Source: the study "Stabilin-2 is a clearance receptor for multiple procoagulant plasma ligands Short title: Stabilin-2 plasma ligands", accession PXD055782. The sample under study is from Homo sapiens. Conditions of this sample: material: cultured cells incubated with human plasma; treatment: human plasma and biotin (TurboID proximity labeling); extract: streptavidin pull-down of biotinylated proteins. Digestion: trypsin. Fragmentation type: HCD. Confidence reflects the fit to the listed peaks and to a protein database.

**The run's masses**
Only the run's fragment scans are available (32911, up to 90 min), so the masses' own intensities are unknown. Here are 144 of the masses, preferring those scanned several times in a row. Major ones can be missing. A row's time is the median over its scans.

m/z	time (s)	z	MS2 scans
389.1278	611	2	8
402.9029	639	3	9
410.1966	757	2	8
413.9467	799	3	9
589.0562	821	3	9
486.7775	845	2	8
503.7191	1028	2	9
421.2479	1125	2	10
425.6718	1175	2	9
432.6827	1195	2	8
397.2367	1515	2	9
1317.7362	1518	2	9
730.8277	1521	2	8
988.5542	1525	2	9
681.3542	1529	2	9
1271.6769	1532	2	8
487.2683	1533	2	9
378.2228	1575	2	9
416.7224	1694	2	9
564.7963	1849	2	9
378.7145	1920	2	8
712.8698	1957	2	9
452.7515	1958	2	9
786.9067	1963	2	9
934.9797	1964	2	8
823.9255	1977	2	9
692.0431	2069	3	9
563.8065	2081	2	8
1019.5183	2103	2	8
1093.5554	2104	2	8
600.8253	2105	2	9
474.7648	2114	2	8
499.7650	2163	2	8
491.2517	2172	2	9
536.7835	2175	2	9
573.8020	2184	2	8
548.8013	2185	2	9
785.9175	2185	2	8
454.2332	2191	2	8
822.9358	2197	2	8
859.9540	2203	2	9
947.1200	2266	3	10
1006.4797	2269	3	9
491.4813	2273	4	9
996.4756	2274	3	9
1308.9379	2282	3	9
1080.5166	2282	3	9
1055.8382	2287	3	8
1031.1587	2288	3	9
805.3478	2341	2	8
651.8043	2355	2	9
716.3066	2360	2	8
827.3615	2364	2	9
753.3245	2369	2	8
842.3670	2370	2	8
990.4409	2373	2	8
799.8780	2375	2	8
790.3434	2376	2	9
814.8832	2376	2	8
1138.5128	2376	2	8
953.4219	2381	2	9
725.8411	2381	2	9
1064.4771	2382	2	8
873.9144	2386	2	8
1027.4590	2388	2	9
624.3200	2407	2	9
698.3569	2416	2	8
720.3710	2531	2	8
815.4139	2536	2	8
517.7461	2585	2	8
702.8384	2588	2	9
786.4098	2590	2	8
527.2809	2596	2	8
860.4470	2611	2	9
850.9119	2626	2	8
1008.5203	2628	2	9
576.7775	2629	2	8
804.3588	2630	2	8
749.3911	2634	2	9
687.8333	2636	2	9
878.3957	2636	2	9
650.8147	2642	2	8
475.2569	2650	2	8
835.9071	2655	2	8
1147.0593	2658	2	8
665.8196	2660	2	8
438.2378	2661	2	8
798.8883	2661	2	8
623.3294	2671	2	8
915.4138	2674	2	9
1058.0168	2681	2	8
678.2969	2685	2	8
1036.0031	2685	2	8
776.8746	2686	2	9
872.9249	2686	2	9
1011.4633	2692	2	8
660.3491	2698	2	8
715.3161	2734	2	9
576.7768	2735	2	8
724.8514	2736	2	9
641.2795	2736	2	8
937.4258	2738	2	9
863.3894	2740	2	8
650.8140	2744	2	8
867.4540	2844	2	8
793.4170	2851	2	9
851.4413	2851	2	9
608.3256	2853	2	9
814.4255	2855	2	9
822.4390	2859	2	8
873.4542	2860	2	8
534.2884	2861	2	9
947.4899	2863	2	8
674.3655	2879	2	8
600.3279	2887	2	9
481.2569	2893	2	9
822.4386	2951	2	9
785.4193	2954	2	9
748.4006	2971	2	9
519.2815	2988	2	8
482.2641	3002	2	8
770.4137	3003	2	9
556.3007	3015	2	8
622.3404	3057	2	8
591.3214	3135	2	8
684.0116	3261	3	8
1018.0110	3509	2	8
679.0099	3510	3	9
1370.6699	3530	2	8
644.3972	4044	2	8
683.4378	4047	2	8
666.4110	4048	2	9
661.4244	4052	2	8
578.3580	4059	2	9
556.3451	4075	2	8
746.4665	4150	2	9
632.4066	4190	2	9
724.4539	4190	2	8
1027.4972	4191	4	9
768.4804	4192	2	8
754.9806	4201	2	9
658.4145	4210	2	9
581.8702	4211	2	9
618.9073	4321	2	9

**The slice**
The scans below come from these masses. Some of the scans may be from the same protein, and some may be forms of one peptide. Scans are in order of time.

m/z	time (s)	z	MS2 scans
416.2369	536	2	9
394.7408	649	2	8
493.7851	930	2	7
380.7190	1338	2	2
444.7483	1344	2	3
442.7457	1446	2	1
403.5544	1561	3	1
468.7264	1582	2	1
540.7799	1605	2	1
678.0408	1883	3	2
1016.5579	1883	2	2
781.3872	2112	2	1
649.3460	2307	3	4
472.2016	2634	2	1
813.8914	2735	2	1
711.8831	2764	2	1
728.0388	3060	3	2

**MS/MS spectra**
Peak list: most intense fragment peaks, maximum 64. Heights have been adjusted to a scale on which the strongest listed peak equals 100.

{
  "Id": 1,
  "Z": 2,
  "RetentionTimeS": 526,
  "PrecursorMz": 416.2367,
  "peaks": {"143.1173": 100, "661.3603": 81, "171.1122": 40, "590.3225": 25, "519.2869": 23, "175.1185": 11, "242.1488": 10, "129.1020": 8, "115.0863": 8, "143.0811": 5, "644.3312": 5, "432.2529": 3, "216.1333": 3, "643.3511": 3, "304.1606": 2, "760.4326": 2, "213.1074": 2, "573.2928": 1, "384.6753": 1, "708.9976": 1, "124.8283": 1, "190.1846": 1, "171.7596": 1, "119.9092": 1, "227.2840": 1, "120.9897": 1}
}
Proposed peptide: AVAASKER [firm, 99%]
Ions assigned: y1 at 175.1185; y2 at 304.1606; y3 at 432.2529; y4 at 519.2869; y5 at 590.3225; y6 at 661.3603; y7 at 760.4326; b2 at 171.1122; b3 at 242.1488; y5-NH3 at 573.2928; y6-H2O at 643.3511; y6-NH3 at 644.3312; a2 at 143.1173; int. AA-CO at 115.0863; int. AA at 143.0811; int. SK at 216.1333

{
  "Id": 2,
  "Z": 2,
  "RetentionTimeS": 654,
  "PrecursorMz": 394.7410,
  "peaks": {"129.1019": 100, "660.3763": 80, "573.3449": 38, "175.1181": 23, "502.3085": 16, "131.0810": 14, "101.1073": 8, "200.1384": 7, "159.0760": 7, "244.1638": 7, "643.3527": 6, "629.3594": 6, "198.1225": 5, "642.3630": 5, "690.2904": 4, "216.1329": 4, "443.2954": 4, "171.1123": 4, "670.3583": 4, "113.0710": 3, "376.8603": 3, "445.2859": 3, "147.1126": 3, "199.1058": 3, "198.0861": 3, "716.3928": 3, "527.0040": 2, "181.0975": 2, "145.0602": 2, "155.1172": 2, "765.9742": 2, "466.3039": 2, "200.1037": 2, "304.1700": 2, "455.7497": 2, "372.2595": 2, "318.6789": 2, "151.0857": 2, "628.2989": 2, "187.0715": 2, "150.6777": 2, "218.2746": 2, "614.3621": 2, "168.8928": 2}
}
Proposed peptide: KSAGAAKR [firm, 99%]
Ions assigned: y1 at 175.1181; y4 at 445.2859; y5 at 502.3085; y6 at 573.3449; y7 at 660.3763; b2 at 216.1329; b7 at 614.3621; y7-H2O at 642.3630; y7-NH3 at 643.3527; b2-H2O at 198.1225; b2-NH3 at 199.1058; a1 at 101.1073; int. SA-CO at 131.0810; int. SA at 159.0760; int. AGA at 200.1037; int. AK at 200.1384

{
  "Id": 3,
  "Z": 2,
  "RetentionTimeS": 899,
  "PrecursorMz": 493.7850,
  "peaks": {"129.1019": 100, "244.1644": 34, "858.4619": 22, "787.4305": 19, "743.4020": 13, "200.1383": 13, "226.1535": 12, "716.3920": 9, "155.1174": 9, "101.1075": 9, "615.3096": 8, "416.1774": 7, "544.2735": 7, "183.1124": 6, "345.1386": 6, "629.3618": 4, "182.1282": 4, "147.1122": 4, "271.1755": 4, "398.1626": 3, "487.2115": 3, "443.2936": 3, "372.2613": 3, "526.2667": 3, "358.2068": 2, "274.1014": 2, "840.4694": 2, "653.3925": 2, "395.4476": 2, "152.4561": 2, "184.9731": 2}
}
Proposed peptide: KAASGEAKPK [firm, 99%]
Ions assigned: y1 at 147.1122; y2 at 244.1644; y3 at 372.2613; y4 at 443.2936; y6 at 629.3618; y7 at 716.3920; y8 at 787.4305; y9 at 858.4619; b2 at 200.1383; b3 at 271.1755; b4 at 358.2068; b6 at 544.2735; b7 at 615.3096; b8 at 743.4020; b9 at 840.4694; y1-H2O at 129.1019; y2-H2O at 226.1535; b2-H2O at 182.1282; b2-NH3 at 183.1124; b6-H2O at 526.2667; a1 at 101.1075; int. SGE at 274.1014; int. ASGE at 345.1386

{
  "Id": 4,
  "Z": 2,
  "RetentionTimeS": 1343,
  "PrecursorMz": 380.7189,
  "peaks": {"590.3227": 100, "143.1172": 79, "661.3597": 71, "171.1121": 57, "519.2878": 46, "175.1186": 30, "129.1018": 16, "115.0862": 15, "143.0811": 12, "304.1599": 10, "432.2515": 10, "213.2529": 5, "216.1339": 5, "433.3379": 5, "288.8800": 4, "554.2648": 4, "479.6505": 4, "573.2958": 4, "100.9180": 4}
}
Compared with scan 1, this peptide measures about 71.04 Da lighter. Shared peaks include scan 1's y1, y2, y3, y4, y5 and y6. Moved by the same mass: that scan's b3 to 171.1121 (b2 here).
Proposed peptide: VAASKER [firm, 99%]
Ions assigned: y1 at 175.1186; y2 at 304.1599; y3 at 432.2515; y4 at 519.2878; y5 at 590.3227; y6 at 661.3597; b2 at 171.1121; y5-NH3 at 573.2958; a2 at 143.1172; int. AA-CO at 115.0862; int. AA at 143.0811; int. SK at 216.1339

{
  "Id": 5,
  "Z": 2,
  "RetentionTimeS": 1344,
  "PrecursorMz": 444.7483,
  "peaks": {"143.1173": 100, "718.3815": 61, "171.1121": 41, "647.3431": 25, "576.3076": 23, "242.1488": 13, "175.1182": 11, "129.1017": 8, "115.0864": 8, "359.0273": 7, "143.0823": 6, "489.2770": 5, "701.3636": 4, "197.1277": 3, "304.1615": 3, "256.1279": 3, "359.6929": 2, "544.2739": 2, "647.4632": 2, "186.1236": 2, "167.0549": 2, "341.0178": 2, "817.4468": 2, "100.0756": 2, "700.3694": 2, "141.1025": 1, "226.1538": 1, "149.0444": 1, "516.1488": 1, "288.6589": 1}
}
Relative to scan 1, this peptide measures about 57.02 Da heavier. Shared peaks include that scan's b2, b3, y1 and y2. Moved by the same mass: scan 1's y3 to 489.2770, y4 to 576.3076, y5 to 647.3431, y6 to 718.3815, y7 to 817.4468.
Proposed peptide: AVAASK[+57.0215]ER [fair, 75%]
Ions assigned: y1 at 175.1182; y2 at 304.1615; y3 at 489.2770; y4 at 576.3076; y4++ at 288.6589; y5 at 647.3431; y6 at 718.3815; y6++ at 359.6929; y7 at 817.4468; b2 at 171.1121; b3 at 242.1488; y6-H2O at 700.3694; y6-NH3 at 701.3636; a2 at 143.1173; int. AA-CO at 115.0864; int. AA at 143.0823

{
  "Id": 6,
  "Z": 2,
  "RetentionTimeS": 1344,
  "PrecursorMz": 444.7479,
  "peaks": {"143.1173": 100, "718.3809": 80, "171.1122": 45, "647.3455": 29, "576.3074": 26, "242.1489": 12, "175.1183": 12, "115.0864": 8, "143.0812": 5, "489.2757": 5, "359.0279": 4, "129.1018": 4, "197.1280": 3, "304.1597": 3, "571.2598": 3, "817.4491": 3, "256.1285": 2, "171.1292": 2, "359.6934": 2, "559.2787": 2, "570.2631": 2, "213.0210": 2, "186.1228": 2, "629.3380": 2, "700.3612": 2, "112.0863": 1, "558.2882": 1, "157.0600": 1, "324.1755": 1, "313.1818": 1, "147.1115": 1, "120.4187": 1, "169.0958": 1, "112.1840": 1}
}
Relative to scan 1, the neutral mass is about 57.02 Da heavier. Recurring here: that scan's b2, b3, y1 and y2. Shifted by that mass: scan 1's y3 to 489.2757, y4 to 576.3074, y5 to 647.3455, y6 to 718.3809, y7 to 817.4491.
Proposed peptide: AVAASK[+57.0215]ER [fair, 75%]
Ions assigned: y1 at 175.1183; y2 at 304.1597; y3 at 489.2757; y4 at 576.3074; y5 at 647.3455; y5++ at 324.1755; y6 at 718.3809; y6++ at 359.6934; y7 at 817.4491; b2 at 171.1122; b3 at 242.1489; b4 at 313.1818; y4-NH3 at 559.2787; y5-H2O at 629.3380; a2 at 143.1173; int. AA-CO at 115.0864; int. AA at 143.0812; immonium R-NH3 at 112.0863

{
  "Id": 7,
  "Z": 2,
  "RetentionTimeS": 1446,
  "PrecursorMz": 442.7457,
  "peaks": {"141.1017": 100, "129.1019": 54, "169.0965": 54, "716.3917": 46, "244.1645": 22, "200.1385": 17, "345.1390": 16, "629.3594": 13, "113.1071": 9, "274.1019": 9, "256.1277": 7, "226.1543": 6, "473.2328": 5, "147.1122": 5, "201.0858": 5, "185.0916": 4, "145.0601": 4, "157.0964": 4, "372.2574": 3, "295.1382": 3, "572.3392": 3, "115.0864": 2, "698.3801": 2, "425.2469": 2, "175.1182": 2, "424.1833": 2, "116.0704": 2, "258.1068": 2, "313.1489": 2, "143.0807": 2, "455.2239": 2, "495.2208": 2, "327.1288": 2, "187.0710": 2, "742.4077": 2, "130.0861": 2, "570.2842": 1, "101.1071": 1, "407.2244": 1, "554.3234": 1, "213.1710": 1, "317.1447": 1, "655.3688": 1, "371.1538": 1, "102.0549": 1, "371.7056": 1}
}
Proposed peptide: unknown

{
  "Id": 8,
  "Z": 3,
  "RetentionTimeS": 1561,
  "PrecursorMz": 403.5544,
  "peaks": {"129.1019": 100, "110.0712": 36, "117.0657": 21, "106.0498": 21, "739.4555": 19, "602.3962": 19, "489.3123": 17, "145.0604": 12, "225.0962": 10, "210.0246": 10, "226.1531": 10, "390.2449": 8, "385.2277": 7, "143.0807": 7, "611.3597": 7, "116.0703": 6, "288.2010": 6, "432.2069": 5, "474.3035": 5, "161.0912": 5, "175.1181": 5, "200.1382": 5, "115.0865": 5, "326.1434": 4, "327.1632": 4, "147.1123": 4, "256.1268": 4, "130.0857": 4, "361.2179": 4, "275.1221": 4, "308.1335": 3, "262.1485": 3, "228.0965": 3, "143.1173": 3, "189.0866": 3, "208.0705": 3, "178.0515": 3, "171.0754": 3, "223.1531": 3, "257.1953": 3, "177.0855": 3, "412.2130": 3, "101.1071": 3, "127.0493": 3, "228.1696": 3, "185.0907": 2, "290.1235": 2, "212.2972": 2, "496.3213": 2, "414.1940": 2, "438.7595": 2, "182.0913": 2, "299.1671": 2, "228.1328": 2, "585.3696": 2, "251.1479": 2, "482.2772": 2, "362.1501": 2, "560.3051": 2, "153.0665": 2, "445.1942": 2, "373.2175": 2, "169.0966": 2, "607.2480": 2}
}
Proposed peptide: GSTSHHLVSRK [firm, 99%]
Ions assigned: y1 at 147.1123; y3 at 390.2449; y4 at 489.3123; y5 at 602.3962; y6 at 739.4555; y7++ at 438.7595; y8++ at 482.2772; b2 at 145.0604; y1-H2O at 129.1019; y1-NH3 at 130.0857; y3-NH3 at 373.2175; y5-NH3 at 585.3696; b2-H2O at 127.0493; b3-H2O at 228.0965; a2 at 117.0657; int. TSH-H2O at 308.1335; int. TSH at 326.1434; immonium K at 101.1071; immonium H at 110.0712

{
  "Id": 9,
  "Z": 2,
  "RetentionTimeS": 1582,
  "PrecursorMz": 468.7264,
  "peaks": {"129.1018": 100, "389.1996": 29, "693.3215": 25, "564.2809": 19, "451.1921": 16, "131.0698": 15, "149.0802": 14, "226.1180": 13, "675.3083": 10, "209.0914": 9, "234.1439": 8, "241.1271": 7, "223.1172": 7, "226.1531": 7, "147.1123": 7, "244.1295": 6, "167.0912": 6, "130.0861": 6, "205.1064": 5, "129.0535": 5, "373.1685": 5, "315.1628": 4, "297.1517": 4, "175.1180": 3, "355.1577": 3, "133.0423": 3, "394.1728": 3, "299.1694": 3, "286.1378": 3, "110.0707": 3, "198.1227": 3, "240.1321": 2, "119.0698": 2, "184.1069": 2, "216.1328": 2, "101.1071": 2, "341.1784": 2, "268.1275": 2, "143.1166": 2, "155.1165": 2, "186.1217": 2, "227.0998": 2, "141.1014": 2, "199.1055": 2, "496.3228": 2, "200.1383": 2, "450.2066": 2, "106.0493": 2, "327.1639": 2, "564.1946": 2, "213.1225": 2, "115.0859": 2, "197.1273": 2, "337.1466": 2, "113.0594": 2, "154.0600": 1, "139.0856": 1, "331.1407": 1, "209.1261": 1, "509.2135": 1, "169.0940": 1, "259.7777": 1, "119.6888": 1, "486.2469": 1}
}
Proposed peptide: DKELGC[+57.0215]SK [firm, 99%]
Ions assigned: y1 at 147.1123; y2 at 234.1439; y3 at 394.1728; y4 at 451.1921; y5 at 564.2809; y6 at 693.3215; b2 at 244.1295; b3 at 373.1685; b4 at 486.2469; y1-H2O at 129.1018; y1-NH3 at 130.0861; y6-H2O at 675.3083; b2-H2O at 226.1180; b2-NH3 at 227.0998; b3-H2O at 355.1577; a2 at 216.1328; int. LGC[+57.0215] at 331.1407; immonium K at 101.1071; immonium C(cam) at 133.0423

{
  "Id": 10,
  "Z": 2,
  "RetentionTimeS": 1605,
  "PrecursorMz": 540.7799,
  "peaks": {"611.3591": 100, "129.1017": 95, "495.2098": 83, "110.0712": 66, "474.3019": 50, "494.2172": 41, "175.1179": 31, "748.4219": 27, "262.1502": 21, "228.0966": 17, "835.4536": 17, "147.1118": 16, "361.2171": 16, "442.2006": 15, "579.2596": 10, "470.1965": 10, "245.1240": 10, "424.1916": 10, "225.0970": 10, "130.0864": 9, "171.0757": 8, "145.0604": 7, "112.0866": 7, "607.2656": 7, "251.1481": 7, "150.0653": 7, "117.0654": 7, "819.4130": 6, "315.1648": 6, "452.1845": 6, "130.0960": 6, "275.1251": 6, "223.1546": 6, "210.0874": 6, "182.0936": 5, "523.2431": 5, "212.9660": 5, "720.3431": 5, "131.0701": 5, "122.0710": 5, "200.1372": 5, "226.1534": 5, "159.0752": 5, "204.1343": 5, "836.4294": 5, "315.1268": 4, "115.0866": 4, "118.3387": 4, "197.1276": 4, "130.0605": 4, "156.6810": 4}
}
Against scan 8, this peptide measures about 128.10 Da lighter. The peaks in common include that scan's b2. Shifted by that mass: that scan's y3 to 262.1502 (y2 here), y4 to 361.2171 (y3 here), y5 to 474.3019 (y4 here), y6 to 611.3591 (y5 here).
Proposed peptide: GSTSHHLVSR [firm, 99%]
Ions assigned: y1 at 175.1179; y2 at 262.1502; y3 at 361.2171; y4 at 474.3019; y5 at 611.3591; y6 at 748.4219; y7 at 835.4536; b2 at 145.0604; b5 at 470.1965; b6 at 607.2656; b7 at 720.3431; b8 at 819.4130; y2-NH3 at 245.1240; b3-H2O at 228.0966; b4-H2O at 315.1268; b5-H2O at 452.1845; a2 at 117.0654; a5 at 442.2006; a6 at 579.2596; int. HL-CO at 223.1546; int. SH at 225.0970; int. HL at 251.1481; int. HH at 275.1251; immonium H at 110.0712; immonium R-NH3 at 112.0866

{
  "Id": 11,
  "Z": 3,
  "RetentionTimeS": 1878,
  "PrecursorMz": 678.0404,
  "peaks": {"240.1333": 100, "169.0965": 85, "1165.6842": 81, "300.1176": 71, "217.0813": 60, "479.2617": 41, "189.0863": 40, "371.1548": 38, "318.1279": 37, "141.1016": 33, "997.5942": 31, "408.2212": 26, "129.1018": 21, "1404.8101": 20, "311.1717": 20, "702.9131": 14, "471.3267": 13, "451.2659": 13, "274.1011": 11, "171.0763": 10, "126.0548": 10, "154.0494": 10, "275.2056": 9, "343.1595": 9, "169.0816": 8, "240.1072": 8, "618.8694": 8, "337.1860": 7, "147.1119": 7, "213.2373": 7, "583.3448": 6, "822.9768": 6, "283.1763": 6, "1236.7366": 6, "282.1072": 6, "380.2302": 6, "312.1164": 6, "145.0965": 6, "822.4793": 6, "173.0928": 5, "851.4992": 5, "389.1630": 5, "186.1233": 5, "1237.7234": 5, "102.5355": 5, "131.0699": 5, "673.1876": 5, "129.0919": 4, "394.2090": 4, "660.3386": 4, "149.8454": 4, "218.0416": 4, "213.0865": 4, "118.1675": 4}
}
Proposed peptide: SETAPAAPAAPAPAEKTPVKK [firm, 99%]
Ions assigned: y1 at 147.1119; y2 at 275.2056; y4 at 471.3267; y9 at 997.5942; y11 at 1165.6842; y11++ at 583.3448; y12 at 1236.7366; y12++ at 618.8694; y14 at 1404.8101; y14++ at 702.9131; y17++ at 822.4793; b2 at 217.0813; b3 at 318.1279; b4 at 389.1630; y1-H2O at 129.1018; b3-H2O at 300.1176; b4-H2O at 371.1548; a2 at 189.0863; int. AP-CO at 141.1016; int. TA-CO at 145.0965; int. AP at 169.0965; int. TA at 173.0928; int. APA at 240.1333; int. APAA at 311.1717; int. PAAP at 337.1860; int. PAAPA at 408.2212; int. PAAPAA at 479.2617; y17++ M+1 at 822.9768

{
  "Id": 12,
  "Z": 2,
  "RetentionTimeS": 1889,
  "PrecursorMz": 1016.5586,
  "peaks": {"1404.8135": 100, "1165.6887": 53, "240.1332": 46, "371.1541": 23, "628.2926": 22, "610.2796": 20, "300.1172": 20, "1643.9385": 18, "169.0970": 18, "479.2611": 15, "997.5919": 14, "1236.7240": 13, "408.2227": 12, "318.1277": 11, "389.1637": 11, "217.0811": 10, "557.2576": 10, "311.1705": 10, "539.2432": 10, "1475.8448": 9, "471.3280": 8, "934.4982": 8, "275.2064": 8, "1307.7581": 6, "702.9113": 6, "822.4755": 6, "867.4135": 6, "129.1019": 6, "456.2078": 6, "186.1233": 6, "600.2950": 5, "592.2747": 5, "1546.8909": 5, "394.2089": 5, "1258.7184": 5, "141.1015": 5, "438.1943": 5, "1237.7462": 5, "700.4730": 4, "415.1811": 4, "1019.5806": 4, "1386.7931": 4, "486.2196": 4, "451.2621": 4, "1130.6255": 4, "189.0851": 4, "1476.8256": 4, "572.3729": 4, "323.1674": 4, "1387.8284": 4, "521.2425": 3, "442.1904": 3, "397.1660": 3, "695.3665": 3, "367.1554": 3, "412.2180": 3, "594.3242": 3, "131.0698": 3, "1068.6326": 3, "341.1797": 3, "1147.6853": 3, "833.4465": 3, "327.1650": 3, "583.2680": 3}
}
The same neutral mass as scan 11, in a different charge state and at about the same time. Recurring here: scan 11's y2, y4, y9, y11, y12, y14, y14++ and y17++.
Proposed peptide: SETAPAAPAAPAPAEKTPVKK [firm, 99%]
Ions assigned: y2 at 275.2064; y4 at 471.3280; y5 at 572.3729; y6 at 700.4730; y9 at 997.5919; y10 at 1068.6326; y11 at 1165.6887; y12 at 1236.7240; y13 at 1307.7581; y14 at 1404.8135; y14++ at 702.9113; y15 at 1475.8448; y16 at 1546.8909; y17 at 1643.9385; y17++ at 822.4755; b2 at 217.0811; b3 at 318.1277; b4 at 389.1637; b5 at 486.2196; b6 at 557.2576; b7 at 628.2926; b10 at 867.4135; y1-H2O at 129.1019; y11-H2O at 1147.6853; y14-H2O at 1386.7931; b3-H2O at 300.1172; b4-H2O at 371.1541; b6-H2O at 539.2432; b7-H2O at 610.2796; b20-H2O++ at 934.4982; a2 at 189.0851; a7 at 600.2950; int. AP-CO at 141.1015; int. AP at 169.0970; int. APA at 240.1332; int. APAA at 311.1705; int. TAPA at 341.1797; int. PAAPA at 408.2227; int. PAAPAA at 479.2611; int. PAPAEK at 594.3242

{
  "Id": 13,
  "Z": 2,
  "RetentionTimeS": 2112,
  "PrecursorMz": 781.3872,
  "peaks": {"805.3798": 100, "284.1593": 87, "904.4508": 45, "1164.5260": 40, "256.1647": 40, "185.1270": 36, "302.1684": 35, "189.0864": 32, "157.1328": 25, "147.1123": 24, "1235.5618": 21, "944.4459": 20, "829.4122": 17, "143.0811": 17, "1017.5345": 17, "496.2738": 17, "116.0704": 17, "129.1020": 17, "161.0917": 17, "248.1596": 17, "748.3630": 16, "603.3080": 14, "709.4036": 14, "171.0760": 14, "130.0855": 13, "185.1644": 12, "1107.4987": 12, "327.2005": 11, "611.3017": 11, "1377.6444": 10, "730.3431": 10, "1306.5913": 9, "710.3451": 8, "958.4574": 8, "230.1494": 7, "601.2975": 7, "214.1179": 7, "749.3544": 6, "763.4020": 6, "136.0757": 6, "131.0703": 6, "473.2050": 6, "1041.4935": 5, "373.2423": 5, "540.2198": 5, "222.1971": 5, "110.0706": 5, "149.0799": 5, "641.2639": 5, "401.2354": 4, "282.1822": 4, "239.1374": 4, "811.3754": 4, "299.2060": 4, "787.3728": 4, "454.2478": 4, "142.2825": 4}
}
Proposed peptide: ALAAAGYDVEKN[-17.0265]NSR [speculative, 35%] or ALAAAGYDVEKNN[-17.0265]SR [speculative, 35%]
Ions assigned, assuming the first: y4 at 473.2050; y5 at 601.2975; y6 at 730.3431; y7 at 829.4122; y8 at 944.4459; y9 at 1107.4987; y10 at 1164.5260; y11 at 1235.5618; y12 at 1306.5913; y13 at 1377.6444; b2 at 185.1270; b3 at 256.1647; b4 at 327.2005; a2 at 157.1328; a4 at 299.2060; int. AAA at 214.1179; immonium Y at 136.0757

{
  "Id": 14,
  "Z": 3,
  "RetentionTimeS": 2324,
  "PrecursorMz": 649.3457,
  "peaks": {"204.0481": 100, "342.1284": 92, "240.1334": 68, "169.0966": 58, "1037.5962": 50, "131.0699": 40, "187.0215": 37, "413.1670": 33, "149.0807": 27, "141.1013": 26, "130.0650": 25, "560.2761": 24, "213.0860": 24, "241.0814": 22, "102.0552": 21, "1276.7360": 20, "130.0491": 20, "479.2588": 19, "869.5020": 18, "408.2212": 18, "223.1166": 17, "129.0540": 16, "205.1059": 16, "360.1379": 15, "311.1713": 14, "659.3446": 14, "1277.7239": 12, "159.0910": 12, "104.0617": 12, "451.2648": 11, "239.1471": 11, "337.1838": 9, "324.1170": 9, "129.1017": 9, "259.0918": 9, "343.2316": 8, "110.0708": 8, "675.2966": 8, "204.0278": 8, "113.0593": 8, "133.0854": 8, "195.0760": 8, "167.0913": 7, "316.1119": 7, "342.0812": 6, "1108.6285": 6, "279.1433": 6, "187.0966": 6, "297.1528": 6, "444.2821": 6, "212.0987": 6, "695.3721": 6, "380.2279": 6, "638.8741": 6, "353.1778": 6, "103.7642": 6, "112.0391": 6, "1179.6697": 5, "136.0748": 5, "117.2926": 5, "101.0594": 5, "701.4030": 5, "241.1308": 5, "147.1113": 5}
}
Proposed peptide: [+42.0106]-SETAPAAPAAPAPAEKTPVK [firm, 99%]
Ions assigned: y1 at 147.1113; y3 at 343.2316; y4 at 444.2821; y8 at 869.5020; y10 at 1037.5962; y11 at 1108.6285; y12 at 1179.6697; y13 at 1276.7360; y13++ at 638.8741; b1 at 130.0491; b2 at 259.0918; b3 at 360.1379; y1-H2O at 129.1017; b2-H2O at 241.0814; b3-H2O at 342.1284; b4-H2O at 413.1670; a1 at 102.0552; int. APA at 240.1334; int. APAA at 311.1713; int. PAAP at 337.1838; int. PAAPA at 408.2212; int. PAAPAA at 479.2588

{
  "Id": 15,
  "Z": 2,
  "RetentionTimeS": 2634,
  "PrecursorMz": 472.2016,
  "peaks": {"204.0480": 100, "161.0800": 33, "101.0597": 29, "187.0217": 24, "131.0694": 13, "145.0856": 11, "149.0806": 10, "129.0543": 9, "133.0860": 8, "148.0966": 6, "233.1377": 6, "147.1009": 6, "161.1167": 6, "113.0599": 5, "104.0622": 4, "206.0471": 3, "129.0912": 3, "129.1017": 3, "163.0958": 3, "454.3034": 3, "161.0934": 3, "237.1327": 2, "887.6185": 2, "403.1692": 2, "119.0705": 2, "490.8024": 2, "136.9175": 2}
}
Proposed peptide: unassigned

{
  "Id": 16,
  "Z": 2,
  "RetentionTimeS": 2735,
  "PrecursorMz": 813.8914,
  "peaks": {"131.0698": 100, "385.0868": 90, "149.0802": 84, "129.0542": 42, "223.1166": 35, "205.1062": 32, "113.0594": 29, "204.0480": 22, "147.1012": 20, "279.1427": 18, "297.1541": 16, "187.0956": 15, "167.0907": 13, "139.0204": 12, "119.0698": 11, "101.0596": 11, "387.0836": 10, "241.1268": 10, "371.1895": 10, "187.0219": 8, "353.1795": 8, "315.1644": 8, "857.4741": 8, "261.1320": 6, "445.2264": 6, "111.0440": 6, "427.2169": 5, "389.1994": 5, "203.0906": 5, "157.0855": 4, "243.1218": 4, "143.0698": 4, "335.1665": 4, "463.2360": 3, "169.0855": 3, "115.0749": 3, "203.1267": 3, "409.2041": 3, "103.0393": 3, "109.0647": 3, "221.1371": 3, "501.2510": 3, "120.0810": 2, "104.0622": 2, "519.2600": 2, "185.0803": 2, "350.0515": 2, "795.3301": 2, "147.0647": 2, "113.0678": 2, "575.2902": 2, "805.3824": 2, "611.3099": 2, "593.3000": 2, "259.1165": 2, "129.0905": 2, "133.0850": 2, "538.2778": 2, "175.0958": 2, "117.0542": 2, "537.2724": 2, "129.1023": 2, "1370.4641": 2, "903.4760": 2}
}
Proposed peptide: unknown

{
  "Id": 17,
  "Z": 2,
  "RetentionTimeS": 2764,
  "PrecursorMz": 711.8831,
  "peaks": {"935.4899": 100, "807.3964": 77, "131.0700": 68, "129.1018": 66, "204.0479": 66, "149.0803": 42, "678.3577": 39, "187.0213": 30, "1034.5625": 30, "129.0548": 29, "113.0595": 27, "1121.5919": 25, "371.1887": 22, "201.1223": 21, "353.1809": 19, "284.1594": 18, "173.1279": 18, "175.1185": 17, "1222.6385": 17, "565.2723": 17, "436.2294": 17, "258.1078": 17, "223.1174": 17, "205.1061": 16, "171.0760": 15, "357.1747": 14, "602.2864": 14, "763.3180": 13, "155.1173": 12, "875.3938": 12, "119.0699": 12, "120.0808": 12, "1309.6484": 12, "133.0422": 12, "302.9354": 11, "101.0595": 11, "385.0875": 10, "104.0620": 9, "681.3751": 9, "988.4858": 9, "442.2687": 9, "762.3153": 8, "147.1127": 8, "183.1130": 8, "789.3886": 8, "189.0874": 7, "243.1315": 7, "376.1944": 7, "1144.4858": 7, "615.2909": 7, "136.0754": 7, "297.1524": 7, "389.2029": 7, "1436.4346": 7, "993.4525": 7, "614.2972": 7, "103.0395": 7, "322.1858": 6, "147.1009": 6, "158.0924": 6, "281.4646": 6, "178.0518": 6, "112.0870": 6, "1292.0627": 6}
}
Proposed peptide: ISTSVKELENFR [firm, 99%]
Ions assigned: y1 at 175.1185; y2 at 322.1858; y3 at 436.2294; y4 at 565.2723; y5 at 678.3577; y6 at 807.3964; y7 at 935.4899; y8 at 1034.5625; y9 at 1121.5919; y10 at 1222.6385; b2 at 201.1223; b4 at 389.2029; y1-NH3 at 158.0924; y6-H2O at 789.3886; b2-H2O at 183.1130; b3-H2O at 284.1594; b4-H2O at 371.1887; a2 at 173.1279; int. LEN at 357.1747; immonium R-NH3 at 112.0870; immonium F at 120.0808
Further peaks fit a co-eluting peptide: C[+57.0215]DKPIPEC[+57.0215]AALLC[+57.0215]PENSR, 3+, precursor 710.66. Ions: y3 at 376.1944; y5 at 602.2864; b5 at 614.2972; y6 at 762.3153; y8 at 988.4858

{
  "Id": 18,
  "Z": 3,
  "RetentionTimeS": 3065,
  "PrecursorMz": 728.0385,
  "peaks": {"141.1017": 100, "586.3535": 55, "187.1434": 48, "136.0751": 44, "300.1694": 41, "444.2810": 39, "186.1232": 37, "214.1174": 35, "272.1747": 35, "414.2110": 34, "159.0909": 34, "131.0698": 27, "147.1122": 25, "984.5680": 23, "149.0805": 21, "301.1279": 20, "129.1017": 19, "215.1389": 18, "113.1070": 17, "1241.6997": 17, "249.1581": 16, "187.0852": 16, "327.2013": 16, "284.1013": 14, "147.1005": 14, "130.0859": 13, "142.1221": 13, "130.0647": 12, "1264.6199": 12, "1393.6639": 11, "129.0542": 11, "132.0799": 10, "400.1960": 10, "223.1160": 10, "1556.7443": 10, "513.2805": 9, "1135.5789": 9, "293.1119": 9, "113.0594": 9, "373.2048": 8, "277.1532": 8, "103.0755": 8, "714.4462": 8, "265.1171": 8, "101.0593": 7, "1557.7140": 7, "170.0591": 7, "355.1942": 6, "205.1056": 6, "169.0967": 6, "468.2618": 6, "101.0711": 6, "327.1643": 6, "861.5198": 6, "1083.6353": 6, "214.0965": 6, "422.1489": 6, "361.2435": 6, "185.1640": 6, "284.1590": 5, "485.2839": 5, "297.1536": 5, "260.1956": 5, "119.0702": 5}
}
Proposed peptide: IWNVIYEENC[+57.0215]FKPQTIK [firm, 99%]
Ions assigned: y1 at 147.1122; y2 at 260.1956; y3 at 361.2435; y5 at 586.3535; y6 at 714.4462; y7 at 861.5198; y9 at 1135.5789; y10 at 1264.6199; y11 at 1393.6639; y12 at 1556.7443; b2 at 300.1694; b3 at 414.2110; b4 at 513.2805; y1-H2O at 129.1017; y1-NH3 at 130.0859; a2 at 272.1747; a4 at 485.2839; int. PQT at 327.1643; int. NVI at 327.2013; int. WNV at 400.1960; int. NC[+57.0215]F at 422.1489; immonium Q at 101.0711; immonium Y at 136.0751; immonium W at 159.0909

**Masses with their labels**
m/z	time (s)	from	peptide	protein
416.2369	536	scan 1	AVAASKER	H1-4 (or a close relative)
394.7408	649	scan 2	KSAGAAKR	H1-4
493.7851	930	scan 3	KAASGEAKPK	H1-4 (or a close relative)
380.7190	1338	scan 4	VAASKER	H1-4 (or a close relative)
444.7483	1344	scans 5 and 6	AVAASK[+57.0215]ER (uncertain)	H1-4 (or a close relative), if the peptide is right
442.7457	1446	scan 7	unknown	-
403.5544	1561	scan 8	GSTSHHLVSRK	APOB
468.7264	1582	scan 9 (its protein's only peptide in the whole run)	DKELGC[+57.0215]SK	TXNDC16 (rests on one peptide)
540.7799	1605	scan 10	GSTSHHLVSR	APOB
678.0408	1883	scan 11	SETAPAAPAAPAPAEKTPVKK	H1-4
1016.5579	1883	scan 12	SETAPAAPAAPAPAEKTPVKK	H1-4
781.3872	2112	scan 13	ALAAAGYDVEKN[-17.0265]NSR (only a guess)	H1-4 (or a close relative), if the peptide is right
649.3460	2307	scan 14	[+42.0106]-SETAPAAPAAPAPAEKTPVK	H1-4
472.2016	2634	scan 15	unknown	-
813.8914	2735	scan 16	unknown	-
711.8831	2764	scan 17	ISTSVKELENFR	ERO1A
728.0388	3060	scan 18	IWNVIYEENC[+57.0215]FKPQTIK	ERO1A

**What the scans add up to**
- Scans 1, 2, 3, 4, 11, 12 and 14: 6 peptides of Histone H1.4 (H1-4, P10412). These scans cover residues 2-22, 26-33, 47-54 and 110-119 of its 219 residues. 3 of the peptides could also come from a close relative. Scans 5, 6 and 13 may belong here too.
- Scans 8 and 10: 2 peptides of Apolipoprotein B-100 (APOB, P04114). These scans cover residues 1948-1958 of its 4563 residues.
- Scans 17 and 18: 2 peptides of ERO1-like protein alpha (ERO1A, Q96HE7). These scans cover residues 199-215 and 450-461 of its 468 residues.